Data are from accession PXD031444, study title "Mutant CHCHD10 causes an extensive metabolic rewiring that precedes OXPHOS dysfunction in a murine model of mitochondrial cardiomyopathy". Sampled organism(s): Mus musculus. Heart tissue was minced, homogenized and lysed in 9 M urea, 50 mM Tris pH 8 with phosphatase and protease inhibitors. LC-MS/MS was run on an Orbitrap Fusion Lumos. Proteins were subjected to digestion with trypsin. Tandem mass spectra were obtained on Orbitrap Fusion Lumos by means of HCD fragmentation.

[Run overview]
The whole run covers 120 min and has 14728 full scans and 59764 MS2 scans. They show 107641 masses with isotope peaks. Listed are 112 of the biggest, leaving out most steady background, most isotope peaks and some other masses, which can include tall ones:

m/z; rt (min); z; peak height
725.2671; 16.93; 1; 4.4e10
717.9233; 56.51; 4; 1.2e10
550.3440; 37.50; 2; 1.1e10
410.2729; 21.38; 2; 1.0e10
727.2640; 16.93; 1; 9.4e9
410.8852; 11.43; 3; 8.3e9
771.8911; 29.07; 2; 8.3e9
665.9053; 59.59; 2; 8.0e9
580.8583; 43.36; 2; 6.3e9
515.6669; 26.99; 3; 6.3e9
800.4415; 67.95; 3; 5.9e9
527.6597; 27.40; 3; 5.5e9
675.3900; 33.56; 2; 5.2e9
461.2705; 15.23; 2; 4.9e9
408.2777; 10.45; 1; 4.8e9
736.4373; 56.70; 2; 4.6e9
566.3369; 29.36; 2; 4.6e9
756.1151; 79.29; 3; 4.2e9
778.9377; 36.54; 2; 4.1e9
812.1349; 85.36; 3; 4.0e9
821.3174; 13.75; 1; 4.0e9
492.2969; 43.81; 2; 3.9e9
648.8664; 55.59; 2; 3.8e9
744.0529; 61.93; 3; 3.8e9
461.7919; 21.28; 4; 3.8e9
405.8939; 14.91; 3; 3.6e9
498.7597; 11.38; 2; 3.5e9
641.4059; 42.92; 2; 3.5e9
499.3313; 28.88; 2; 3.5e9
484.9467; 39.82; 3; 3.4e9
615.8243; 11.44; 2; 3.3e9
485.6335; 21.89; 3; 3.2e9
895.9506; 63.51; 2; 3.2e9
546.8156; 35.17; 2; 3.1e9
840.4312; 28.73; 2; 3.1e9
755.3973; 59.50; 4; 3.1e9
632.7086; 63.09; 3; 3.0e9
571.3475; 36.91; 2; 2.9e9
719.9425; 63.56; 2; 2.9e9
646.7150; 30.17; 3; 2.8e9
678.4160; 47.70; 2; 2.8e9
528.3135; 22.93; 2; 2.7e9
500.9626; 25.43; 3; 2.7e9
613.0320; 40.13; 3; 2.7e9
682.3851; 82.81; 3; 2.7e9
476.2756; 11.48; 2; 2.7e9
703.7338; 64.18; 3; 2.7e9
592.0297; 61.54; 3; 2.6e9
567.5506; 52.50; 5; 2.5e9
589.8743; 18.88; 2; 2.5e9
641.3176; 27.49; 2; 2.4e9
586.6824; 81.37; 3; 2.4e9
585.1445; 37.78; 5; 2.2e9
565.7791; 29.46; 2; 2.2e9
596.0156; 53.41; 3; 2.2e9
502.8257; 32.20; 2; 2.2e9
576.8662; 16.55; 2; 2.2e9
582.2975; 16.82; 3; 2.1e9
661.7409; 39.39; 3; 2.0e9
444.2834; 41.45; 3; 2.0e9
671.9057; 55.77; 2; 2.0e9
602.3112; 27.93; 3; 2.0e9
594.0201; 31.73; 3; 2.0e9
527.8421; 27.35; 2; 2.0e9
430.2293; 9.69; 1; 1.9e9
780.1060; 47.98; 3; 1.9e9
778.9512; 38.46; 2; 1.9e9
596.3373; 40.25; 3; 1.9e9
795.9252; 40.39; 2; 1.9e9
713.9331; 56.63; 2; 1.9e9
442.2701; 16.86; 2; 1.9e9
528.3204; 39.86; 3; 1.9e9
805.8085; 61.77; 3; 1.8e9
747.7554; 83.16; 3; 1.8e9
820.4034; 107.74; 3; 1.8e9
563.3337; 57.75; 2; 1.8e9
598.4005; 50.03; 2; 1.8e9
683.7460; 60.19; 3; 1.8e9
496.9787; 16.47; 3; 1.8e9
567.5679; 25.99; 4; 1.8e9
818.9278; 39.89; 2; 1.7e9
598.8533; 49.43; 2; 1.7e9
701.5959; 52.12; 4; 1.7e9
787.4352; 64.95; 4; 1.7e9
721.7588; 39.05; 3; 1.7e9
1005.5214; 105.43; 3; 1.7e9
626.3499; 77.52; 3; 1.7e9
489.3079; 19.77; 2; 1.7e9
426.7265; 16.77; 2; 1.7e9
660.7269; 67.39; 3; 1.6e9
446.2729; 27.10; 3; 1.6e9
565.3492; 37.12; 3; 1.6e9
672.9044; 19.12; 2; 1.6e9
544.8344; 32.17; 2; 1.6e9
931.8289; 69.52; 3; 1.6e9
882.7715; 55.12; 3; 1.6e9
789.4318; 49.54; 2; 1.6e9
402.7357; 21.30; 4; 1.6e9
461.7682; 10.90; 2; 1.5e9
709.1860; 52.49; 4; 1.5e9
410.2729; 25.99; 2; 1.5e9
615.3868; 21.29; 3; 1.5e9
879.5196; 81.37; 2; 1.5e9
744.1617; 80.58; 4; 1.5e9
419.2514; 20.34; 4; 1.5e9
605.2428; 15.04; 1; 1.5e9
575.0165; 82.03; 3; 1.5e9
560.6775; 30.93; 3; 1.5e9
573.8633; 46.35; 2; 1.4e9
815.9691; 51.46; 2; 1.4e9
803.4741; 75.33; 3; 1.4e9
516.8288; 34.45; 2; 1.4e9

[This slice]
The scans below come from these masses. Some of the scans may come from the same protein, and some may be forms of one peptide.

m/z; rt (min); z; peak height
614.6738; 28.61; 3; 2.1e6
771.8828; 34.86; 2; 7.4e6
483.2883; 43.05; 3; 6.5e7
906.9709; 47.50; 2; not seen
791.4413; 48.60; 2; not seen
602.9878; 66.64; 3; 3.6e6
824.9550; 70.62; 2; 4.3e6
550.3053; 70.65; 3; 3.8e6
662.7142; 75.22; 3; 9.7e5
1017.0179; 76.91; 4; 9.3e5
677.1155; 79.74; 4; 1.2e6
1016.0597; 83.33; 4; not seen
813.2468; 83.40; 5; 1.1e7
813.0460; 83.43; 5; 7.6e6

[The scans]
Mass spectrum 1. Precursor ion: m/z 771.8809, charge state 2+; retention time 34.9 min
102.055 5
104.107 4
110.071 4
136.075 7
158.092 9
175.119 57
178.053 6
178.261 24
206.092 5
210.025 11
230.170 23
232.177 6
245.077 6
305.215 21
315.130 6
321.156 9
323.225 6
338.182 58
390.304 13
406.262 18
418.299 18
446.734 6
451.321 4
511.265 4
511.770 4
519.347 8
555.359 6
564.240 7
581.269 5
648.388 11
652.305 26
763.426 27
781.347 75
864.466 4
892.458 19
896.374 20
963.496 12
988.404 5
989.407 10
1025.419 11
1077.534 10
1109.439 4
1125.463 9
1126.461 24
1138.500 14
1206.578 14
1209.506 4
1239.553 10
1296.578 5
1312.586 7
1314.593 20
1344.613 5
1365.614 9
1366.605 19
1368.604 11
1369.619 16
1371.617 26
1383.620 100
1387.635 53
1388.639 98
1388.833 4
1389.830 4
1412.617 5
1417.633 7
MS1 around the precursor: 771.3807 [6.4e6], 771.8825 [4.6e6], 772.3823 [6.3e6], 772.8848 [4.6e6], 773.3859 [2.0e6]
Assignment: unassigned

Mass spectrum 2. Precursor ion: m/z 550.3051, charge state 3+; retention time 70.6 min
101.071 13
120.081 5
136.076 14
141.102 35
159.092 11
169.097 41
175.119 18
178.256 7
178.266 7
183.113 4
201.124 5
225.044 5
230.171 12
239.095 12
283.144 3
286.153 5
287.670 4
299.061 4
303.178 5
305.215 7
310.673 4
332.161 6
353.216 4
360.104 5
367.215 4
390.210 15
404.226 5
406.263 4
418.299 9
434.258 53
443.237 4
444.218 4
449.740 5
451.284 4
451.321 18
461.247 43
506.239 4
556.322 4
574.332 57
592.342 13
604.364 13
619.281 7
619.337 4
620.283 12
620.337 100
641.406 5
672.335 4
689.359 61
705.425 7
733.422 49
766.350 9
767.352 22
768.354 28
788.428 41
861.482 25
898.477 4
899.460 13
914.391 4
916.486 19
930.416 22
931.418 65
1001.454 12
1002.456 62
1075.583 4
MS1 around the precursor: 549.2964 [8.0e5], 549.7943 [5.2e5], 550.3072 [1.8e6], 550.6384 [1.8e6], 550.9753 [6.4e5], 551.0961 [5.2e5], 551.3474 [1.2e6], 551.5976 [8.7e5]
Assignment: [TMTpro]-EWLQVDLGTQR, firm
Source protein: Lactadherin (Mfge8, P21956)
Peak annotations: 620.337 b2, 689.359 y6, 574.332 y5, 434.258 b1, 733.422 b3, 461.247 y4, 788.428 y7, 861.482 b4, 916.486 y8, 175.119 y1, 899.460 y8-NH3, 101.071 immonium Q, 592.342 a2, 159.092 immonium W, 305.215 tag ion, 705.425 a3, 404.226 y3, 449.740 y8-H2O 2+, 286.153 y2-NH3, 303.178 y2, 1075.583 b6, 406.263 a1, 898.477 y8-H2O, 444.218 y4-NH3, 287.670 y5 2+, 672.335 y6-NH3, 556.322 y5-H2O, 443.237 y4-H2O

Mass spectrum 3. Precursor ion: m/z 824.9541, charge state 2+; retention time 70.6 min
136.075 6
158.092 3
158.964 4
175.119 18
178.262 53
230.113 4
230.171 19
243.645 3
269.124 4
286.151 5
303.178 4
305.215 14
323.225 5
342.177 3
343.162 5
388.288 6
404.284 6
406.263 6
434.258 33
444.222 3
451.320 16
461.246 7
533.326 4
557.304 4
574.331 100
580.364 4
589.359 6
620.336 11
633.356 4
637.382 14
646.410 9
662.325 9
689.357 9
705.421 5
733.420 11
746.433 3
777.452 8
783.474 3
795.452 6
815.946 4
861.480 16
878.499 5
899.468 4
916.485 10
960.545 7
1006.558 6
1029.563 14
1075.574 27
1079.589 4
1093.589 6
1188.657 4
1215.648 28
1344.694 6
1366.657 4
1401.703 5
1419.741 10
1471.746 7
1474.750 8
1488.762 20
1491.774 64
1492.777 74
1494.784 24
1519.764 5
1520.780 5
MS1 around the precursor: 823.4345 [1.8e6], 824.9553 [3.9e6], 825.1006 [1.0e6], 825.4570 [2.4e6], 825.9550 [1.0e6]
The same neutral mass as scan 2, in a different charge state and at about the same time. The peaks in common include that scan's b4, b6, y1, y2, y4, y5, y6 and y8.
Assignment: [TMTpro]-EWLQVDLGTQR, firm
Source protein: Lactadherin (Mfge8, P21956)
Peak annotations: 574.331 y5, 434.258 b1, 1215.648 y10, 1075.574 b6, 175.119 y1, 861.480 b4, 305.215 tag ion, 1029.563 y9, 733.420 b3, 620.336 b2, 916.485 y8, 689.357 y6, 960.545 b5, 461.246 y4, 406.263 a1, 343.162 int QVD, 705.421 a3, 286.151 y2-NH3, 1188.657 b7, 815.946 precursor-H2O 2+, 557.304 y5-NH3, 303.178 y2, 230.113 int TQ, 158.092 y1-NH3, 444.222 y4-NH3

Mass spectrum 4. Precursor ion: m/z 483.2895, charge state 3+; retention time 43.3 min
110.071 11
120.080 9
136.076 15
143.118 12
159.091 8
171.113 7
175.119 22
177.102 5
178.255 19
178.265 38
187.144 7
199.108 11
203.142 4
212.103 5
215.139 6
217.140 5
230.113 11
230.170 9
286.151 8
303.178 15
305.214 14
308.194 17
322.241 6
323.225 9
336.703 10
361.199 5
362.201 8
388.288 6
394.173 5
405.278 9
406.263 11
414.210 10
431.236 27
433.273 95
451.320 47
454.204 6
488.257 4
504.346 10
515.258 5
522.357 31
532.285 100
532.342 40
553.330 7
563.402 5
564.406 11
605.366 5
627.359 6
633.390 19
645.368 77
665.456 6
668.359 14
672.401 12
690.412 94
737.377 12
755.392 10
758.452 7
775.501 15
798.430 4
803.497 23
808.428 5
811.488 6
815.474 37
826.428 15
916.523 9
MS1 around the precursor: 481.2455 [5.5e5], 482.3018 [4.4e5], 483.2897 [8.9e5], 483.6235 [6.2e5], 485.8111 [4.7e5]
Assignment: [TMTpro]-QVTGIITQGAR, firm
Source protein: Lactadherin (Mfge8, P21956)
Peak annotations: 532.285 y5, 433.273 b1, 690.412 b4, 645.368 y6, 532.342 b2, 815.474 y8, 431.236 y4, 803.497 b5, 175.119 y1, 633.390 b3, 303.178 y3, 775.501 a5, 305.214 tag ion, 672.401 b4-H2O, 143.118 int GI-CO, 230.113 int TQ, 414.210 y4-NH3, 504.346 a2, 405.278 a1, 916.523 y9, 286.151 y3-NH3, 758.452 y7, 171.113 int GI, 187.144 int IT-CO, 627.359 y6-H2O, 215.139 int IT, 212.103 int TQ-H2O, 515.258 y5-NH3

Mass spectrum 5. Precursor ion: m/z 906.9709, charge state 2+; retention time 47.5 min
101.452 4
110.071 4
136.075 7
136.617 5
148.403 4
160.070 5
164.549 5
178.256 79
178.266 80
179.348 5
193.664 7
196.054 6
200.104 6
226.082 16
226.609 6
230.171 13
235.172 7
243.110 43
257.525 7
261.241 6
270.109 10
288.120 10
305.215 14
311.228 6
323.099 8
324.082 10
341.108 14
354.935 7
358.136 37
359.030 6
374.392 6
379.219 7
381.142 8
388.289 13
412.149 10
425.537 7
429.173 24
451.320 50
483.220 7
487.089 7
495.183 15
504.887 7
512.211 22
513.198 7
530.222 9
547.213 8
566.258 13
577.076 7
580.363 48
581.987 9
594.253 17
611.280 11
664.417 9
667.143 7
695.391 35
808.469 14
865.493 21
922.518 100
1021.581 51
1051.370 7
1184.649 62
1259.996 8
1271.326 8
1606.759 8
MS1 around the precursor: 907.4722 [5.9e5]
Assignment: NQDATVYVGGLDEK[TMTpro], firm
Source protein: Splicing factor 3B subunit 4 (Sf3b4, Q8QZY9)
Peak annotations: 922.518 y6, 1184.649 y8, 1021.581 y7, 451.320 y1, 580.363 y2, 243.110 b2, 358.136 b3, 695.391 y3, 429.173 b4, 512.211 b5-H2O, 865.493 y5, 226.082 b2-NH3, 341.108 b3-NH3, 808.469 y4, 305.215 tag ion, 611.280 b6-H2O, 270.109 int DAT-H2O, 288.120 int DAT, 412.149 b4-NH3, 530.222 b5, 136.075 immonium Y, 513.198 b5-NH3

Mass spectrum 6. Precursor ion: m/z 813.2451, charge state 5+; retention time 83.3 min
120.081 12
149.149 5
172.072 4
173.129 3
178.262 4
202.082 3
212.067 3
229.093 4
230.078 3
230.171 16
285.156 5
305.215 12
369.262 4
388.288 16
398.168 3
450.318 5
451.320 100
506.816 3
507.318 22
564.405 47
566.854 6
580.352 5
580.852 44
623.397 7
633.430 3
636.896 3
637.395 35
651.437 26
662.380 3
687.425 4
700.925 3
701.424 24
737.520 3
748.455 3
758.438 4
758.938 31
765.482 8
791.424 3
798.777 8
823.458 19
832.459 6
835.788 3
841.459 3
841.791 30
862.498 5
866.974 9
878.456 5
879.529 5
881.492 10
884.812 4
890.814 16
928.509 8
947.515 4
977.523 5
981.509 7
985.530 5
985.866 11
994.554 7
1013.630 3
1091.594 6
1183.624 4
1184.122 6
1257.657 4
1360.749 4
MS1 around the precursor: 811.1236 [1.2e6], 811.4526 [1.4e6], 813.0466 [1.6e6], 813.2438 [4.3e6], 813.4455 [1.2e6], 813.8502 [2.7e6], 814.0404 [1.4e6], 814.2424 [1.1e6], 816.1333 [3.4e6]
Assignment: [TMTpro]-K[TMTpro]FEFIQDESGGDK[TMTpro]EFLGNLDNNSLK[TMTpro] selected as M+1, tentative / [TMTpro]-K[TMTpro]FEFIQDESGGDK[TMTpro]EFLGN[Deamidated]LDNNSLK[TMTpro], speculative
The extra dalton could be deamidation or an isotope peak.
Source protein: Lactadherin (Mfge8, P21956)
Peak annotations (first sequence): 451.320 y1, 564.405 y2, 580.852 b4 2+, 637.395 b5 2+, 758.938 b7 2+, 841.791 b14 3+, 651.437 y3, 701.424 b6 2+, 507.318 b3 2+, 823.458 b8 2+, 890.814 b15 3+, 120.081 immonium F, 305.215 tag ion, 985.866 b18 3+ iso1, 866.974 b9 2+, 765.482 y4, 928.509 b16 3+, 798.777 b13 3+, 994.554 y6, 981.509 b12 2+, 862.498 y5-NH3, 285.156 int LGN, 977.523 y6-NH3, 879.529 y5, 985.530 b18 3+, 947.515 b17 3+, 172.072 int GN, 229.093 int NN, 369.262 b1 2+, 230.078 int DN, 662.380 int GGDK[TMTpro], 748.455 y4-NH3, 202.082 int NS, 633.430 y3-H2O, 1013.630 b3, 737.520 b1

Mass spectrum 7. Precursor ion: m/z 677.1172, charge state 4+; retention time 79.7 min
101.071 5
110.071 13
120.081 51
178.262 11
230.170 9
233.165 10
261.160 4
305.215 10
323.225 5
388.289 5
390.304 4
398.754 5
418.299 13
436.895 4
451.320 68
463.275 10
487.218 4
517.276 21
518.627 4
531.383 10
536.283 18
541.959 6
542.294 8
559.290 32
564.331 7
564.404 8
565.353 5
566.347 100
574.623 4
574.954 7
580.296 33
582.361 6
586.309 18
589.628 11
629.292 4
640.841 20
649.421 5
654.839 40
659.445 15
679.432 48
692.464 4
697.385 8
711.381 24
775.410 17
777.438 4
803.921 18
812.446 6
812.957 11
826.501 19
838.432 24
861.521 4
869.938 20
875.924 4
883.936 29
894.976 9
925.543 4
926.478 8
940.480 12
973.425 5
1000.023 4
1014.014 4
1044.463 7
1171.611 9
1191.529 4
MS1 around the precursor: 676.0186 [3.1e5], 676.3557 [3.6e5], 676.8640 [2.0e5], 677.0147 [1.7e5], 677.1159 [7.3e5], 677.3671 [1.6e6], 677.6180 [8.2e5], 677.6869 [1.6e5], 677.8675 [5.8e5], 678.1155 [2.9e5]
Assignment: [TMTpro]-IIQHEMDHLQGC[Carbamidomethyl]LFIDK[TMTpro], firm
Source protein: Peptide deformylase, mitochondrial (Pdf, S4R2K0)
Peak annotations: 566.347 y2, 451.320 y1, 120.081 immonium F, 679.432 y3, 654.839 b8 2+, 883.936 b12 2+, 711.381 b9 2+, 517.276 b10 3+, 826.501 y4, 803.921 b11 2+, 586.309 b7 2+, 536.283 b11 3+, 775.410 b10 2+, 659.445 b3, 110.071 immonium H, 418.299 b1, 940.480 b13 2+, 589.628 b12 3+, 233.165 int LF-CO, 305.215 tag ion, 531.383 b2, 463.275 b5 2+, 1171.611 b7, 398.754 b4 2+, 101.071 immonium Q, 261.160 int LF, 436.895 b8 3+, 1014.014 b14 2+, 925.543 b5, 390.304 a1

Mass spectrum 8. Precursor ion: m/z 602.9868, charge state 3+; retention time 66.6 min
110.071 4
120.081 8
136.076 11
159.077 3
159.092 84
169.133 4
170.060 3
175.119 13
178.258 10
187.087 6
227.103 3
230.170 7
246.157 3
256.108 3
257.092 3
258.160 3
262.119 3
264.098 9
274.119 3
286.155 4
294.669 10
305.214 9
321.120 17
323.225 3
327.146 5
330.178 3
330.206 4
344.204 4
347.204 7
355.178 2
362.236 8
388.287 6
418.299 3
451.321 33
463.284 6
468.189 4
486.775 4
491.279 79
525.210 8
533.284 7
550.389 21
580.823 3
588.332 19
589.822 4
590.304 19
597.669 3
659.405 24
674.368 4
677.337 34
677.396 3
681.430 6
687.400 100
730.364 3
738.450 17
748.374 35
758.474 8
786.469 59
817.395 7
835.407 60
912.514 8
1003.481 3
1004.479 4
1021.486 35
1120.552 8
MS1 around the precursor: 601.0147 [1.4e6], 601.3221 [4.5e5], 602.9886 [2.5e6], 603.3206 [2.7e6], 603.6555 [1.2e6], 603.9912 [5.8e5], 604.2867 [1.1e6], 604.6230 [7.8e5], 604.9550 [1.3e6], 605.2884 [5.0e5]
Assignment: [TMTpro]-GEPVVWSASGWTAR, firm
Source protein: Peptide deformylase, mitochondrial (Pdf, S4R2K0)
Peak annotations: 687.400 b4, 159.092 immonium W, 491.279 b2, 835.407 y8, 786.469 b5, 1021.486 y9, 748.374 y7, 677.337 y6, 659.405 a4, 590.304 y5, 588.332 b3, 175.119 y1, 305.214 tag ion, 758.474 a5, 1120.552 y10, 362.236 b1, 533.284 y4, 817.395 y8-H2O, 347.204 y3, 463.284 a2, 286.155 int VW, 256.108 int WS-H2O, 330.178 y3-NH3, 1003.481 y9-H2O, 159.077 int SA, 246.157 y2, 274.119 int WS, 227.103 int EP, 730.364 y7-H2O, 258.160 int VW-CO

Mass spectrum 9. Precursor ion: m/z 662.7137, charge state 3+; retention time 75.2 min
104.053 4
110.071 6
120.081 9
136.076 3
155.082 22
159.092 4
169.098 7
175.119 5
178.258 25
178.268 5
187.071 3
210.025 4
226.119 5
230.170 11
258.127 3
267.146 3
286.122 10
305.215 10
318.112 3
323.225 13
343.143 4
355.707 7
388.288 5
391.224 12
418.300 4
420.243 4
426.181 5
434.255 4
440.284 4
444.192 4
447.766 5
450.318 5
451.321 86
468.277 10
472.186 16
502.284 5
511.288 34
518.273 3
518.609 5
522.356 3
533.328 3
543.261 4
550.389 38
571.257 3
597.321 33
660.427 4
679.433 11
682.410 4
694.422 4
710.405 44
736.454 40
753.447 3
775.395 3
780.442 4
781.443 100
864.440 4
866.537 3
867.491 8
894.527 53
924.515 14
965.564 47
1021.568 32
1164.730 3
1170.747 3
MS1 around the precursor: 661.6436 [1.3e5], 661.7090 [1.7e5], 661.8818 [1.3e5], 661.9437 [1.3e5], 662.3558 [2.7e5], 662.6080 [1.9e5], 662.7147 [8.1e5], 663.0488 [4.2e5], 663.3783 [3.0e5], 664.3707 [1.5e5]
Assignment: [TMTpro]-YEIALAPGMGEVK[TMTpro], firm
Source protein: Sterol 26-hydroxylase, mitochondrial (Cyp27a1, Q9DBG1)
Peak annotations: 781.443 b4, 451.321 y1, 894.527 b5, 965.564 b6, 710.405 b3, 736.454 y4, 550.389 y2, 511.288 y7 2+, 597.321 b2, 1021.568 y7, 155.082 int PG, 472.186 int PGMGE, 924.515 y6, 679.433 y3, 468.277 b1, 305.215 tag ion, 286.122 int PGM, 867.491 y5, 169.098 int AP, 226.119 int APG, 502.284 y7-H2O 2+, 434.255 y5 2+, 440.284 a1, 682.410 a3, 343.143 int PGMG, 104.053 immonium M, 187.071 int GE, 866.537 a5, 318.112 int MGE, 136.076 immonium Y, 753.447 a4, 571.257 int PGMGEV

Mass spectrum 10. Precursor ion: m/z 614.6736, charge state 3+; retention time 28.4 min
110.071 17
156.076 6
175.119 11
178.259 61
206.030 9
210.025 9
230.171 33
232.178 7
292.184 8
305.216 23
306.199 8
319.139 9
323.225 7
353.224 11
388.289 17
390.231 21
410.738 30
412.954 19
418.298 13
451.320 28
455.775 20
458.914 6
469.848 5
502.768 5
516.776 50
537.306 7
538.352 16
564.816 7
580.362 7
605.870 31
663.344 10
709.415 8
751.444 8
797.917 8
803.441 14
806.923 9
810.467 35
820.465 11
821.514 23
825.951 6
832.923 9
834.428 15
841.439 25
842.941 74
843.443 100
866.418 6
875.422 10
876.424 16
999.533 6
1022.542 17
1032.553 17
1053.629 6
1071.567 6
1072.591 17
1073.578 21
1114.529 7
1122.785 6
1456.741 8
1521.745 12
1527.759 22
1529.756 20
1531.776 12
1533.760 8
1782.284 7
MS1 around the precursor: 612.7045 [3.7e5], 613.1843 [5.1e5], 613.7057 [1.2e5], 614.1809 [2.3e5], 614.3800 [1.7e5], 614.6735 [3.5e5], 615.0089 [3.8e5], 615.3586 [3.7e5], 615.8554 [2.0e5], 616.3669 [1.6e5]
Assignment: [TMTpro]-IMRDPDTGNSK[TMTpro], firm
Source protein: Splicing factor 3B subunit 4 (Sf3b4, Q8QZY9)
Peak annotations: 516.776 b6 2+, 810.467 y5, 410.738 b4 2+, 451.320 y1, 305.216 tag ion, 1022.542 y7, 1032.553 b6, 538.352 y2, 803.441 b4-NH3, 418.298 b1, 353.224 b3 2+, 820.465 b4, 709.415 y4, 502.768 y7-H2O 2+

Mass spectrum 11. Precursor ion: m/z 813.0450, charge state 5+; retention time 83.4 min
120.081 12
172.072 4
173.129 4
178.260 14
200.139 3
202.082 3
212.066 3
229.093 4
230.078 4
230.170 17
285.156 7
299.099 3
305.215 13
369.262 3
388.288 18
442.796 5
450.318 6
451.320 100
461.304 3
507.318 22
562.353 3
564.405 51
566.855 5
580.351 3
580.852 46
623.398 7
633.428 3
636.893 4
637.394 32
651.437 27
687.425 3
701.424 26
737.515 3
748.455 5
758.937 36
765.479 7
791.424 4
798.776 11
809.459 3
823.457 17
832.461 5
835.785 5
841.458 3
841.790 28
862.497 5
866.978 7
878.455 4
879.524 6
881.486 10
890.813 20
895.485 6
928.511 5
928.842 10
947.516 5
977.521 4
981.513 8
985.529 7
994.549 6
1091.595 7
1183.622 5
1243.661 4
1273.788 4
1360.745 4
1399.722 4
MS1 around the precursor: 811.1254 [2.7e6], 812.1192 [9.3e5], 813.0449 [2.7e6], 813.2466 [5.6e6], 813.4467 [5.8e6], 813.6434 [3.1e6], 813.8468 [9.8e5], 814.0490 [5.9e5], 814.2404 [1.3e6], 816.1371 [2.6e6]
Assignment: [TMTpro]-K[TMTpro]FEFIQDESGGDK[TMTpro]EFLGNLDNNSLK[TMTpro], firm
Source protein: Lactadherin (Mfge8, P21956)
Peak annotations: 451.320 y1, 564.405 y2, 580.852 b4 2+, 758.937 b7 2+, 637.394 b5 2+, 841.790 b14 3+, 651.437 y3, 701.424 b6 2+, 507.318 b3 2+, 890.813 b15 3+, 823.457 b8 2+, 305.215 tag ion, 120.081 immonium F, 798.776 b13 3+, 928.842 b16 3+ iso1, 981.513 b12 2+, 866.978 b9 2+, 285.156 int LGN, 985.529 b18 3+, 765.479 y4, 879.524 y5, 994.549 y6, 895.485 b10 2+, 928.511 b16 3+, 862.497 y5-NH3, 748.455 y4-NH3, 947.516 b17 3+, 442.796 b2 2+, 229.093 int NN, 977.521 y6-NH3, 230.078 int DN, 1273.788 b5, 172.072 int GN, 369.262 b1 2+, 633.428 y3-H2O, 562.353 int K[TMTpro]E, 737.515 b1, 202.082 int NS

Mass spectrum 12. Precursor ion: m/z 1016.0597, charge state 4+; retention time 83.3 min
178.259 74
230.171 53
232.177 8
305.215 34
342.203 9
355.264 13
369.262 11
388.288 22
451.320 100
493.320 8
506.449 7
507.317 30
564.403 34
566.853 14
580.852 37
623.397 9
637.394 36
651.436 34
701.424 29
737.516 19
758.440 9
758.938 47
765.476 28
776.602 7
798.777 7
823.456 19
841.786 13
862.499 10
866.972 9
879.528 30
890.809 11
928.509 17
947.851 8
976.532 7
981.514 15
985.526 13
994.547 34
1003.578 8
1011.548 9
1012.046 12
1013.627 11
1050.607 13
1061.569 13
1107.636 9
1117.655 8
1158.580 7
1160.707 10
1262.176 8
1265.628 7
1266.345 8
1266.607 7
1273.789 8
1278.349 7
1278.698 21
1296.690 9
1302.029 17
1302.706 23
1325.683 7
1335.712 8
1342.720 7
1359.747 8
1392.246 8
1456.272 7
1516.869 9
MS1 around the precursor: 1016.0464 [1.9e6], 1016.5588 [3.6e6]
The same neutral mass as scan 11, at another charge and at about the same time. Recurring here: that scan's b16 3+, b18 3+, y1, y2, y3, y4, y5 and y6.
Assignment: [TMTpro]-K[TMTpro]FEFIQDESGGDK[TMTpro]EFLGNLDNNSLK[TMTpro], firm
Source protein: Lactadherin (Mfge8, P21956)
Peak annotations: 451.320 y1, 758.938 b7 2+, 580.852 b4 2+, 637.394 b5 2+, 305.215 tag ion, 994.547 y6, 564.403 y2, 651.436 y3, 507.317 b3 2+, 879.528 y5, 701.424 b6 2+, 765.476 y4, 1278.698 y9, 823.456 b8 2+, 737.516 b1, 928.509 b16 3+, 981.514 b12 2+, 1050.607 y13 2+, 841.786 b14 3+, 985.526 b18 3+, 1061.569 b20 3+, 369.262 b1 2+, 1013.627 b3, 890.809 b15 3+, 862.499 y5-NH3, 1160.707 b4, 1516.869 b7, 1107.636 y7, 1011.548 precursor-H2O 4+, 866.972 b9 2+, 1262.176 b14 2+, 1335.712 b15 2+, 1273.789 b5, 1392.246 b16 2+, 798.777 b13 3+, 976.532 y6-H2O

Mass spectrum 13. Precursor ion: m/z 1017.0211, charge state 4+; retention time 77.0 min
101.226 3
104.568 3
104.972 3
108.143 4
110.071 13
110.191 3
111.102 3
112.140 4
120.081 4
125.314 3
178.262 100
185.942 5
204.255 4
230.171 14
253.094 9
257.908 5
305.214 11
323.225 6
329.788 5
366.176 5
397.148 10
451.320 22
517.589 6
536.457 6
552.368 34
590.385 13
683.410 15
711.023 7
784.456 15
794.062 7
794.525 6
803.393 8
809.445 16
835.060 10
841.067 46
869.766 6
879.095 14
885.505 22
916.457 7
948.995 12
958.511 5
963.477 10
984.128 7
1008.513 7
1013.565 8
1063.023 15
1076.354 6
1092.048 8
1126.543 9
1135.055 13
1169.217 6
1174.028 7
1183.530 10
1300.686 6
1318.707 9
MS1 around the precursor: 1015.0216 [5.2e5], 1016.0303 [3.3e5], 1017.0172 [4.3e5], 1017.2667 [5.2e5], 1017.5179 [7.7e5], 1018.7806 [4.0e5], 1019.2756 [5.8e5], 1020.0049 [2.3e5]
Assignment: [TMTpro]-TIK[TMTpro]VEC[Carbamidomethyl]YDYDNDGSHDLIGTFQTTMTK[TMTpro], good
Source protein: Copine-3 (Cpne3, Q8BT60)
Peak annotations: 841.067 b16 3+, 552.368 y2, 451.320 y1, 885.505 y5, 809.445 b8 2+, 1063.023 b12 2+, 683.410 y3, 784.456 y4, 590.385 b5 2+, 110.071 immonium H, 1135.055 b14 2+, 305.214 tag ion, 397.148 int DGSH, 1126.543 b14-NH3 2+, 1318.707 y9, 253.094 int HD, 1013.565 y6, 916.457 b18 3+, 1300.686 y9-H2O, 366.176 int HDL, 120.081 immonium F

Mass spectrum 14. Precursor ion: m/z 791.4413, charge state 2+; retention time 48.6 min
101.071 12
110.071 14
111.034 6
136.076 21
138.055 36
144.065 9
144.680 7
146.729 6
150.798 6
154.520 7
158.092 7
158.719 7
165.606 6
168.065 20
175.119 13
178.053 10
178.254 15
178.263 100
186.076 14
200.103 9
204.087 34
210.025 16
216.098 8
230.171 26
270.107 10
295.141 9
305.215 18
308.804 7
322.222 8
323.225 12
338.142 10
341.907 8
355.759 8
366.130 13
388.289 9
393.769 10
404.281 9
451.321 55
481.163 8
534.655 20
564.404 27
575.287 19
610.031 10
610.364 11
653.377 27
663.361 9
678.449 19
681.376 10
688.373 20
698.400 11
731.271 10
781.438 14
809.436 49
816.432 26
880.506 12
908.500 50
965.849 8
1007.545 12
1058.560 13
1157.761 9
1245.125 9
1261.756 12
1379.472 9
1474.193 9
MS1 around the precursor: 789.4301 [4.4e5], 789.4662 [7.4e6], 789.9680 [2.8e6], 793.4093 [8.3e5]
Assignment: no confident match

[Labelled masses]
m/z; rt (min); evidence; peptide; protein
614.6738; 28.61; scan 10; [TMTpro]-IMRDPDTGNSK[TMTpro]; Sf3b4
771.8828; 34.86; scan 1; no label; -
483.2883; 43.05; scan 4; [TMTpro]-QVTGIITQGAR; Mfge8
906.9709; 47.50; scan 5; NQDATVYVGGLDEK[TMTpro]; Sf3b4
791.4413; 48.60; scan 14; no label; -
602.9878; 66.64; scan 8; [TMTpro]-GEPVVWSASGWTAR; Pdf
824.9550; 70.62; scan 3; [TMTpro]-EWLQVDLGTQR; Mfge8
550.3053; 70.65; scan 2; [TMTpro]-EWLQVDLGTQR; Mfge8
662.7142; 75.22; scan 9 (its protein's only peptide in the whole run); [TMTpro]-YEIALAPGMGEVK[TMTpro]; Cyp27a1 (rests on one peptide)
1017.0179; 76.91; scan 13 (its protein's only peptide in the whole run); [TMTpro]-TIK[TMTpro]VEC[Carbamidomethyl]YDYDNDGSHDLIGTFQTTMTK[TMTpro]; Cpne3 (rests on one peptide)
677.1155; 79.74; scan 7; [TMTpro]-IIQHEMDHLQGC[Carbamidomethyl]LFIDK[TMTpro]; Pdf
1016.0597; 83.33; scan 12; [TMTpro]-K[TMTpro]FEFIQDESGGDK[TMTpro]EFLGNLDNNSLK[TMTpro]; Mfge8
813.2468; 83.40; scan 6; [TMTpro]-K[TMTpro]FEFIQDESGGDK[TMTpro]EFLGNLDNNSLK[TMTpro] selected as M+1 (uncertain); Mfge8
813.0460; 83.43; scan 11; [TMTpro]-K[TMTpro]FEFIQDESGGDK[TMTpro]EFLGNLDNNSLK[TMTpro]; Mfge8

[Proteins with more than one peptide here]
- Scans 2, 3, 4, 6, 11 and 12: 3 peptides of Lactadherin (Mfge8, P21956). These scans cover residues 246-270 and 365-386 of its 463 residues.
- Scans 5 and 10: 2 peptides of Splicing factor 3B subunit 4 (Sf3b4, Q8QZY9). These scans cover residues 10-23 and 132-142 of its 424 residues.
- Scans 7 and 8: 2 peptides of Peptide deformylase, mitochondrial (Pdf, S4R2K0). These scans cover residues 185-215 of its 231 residues.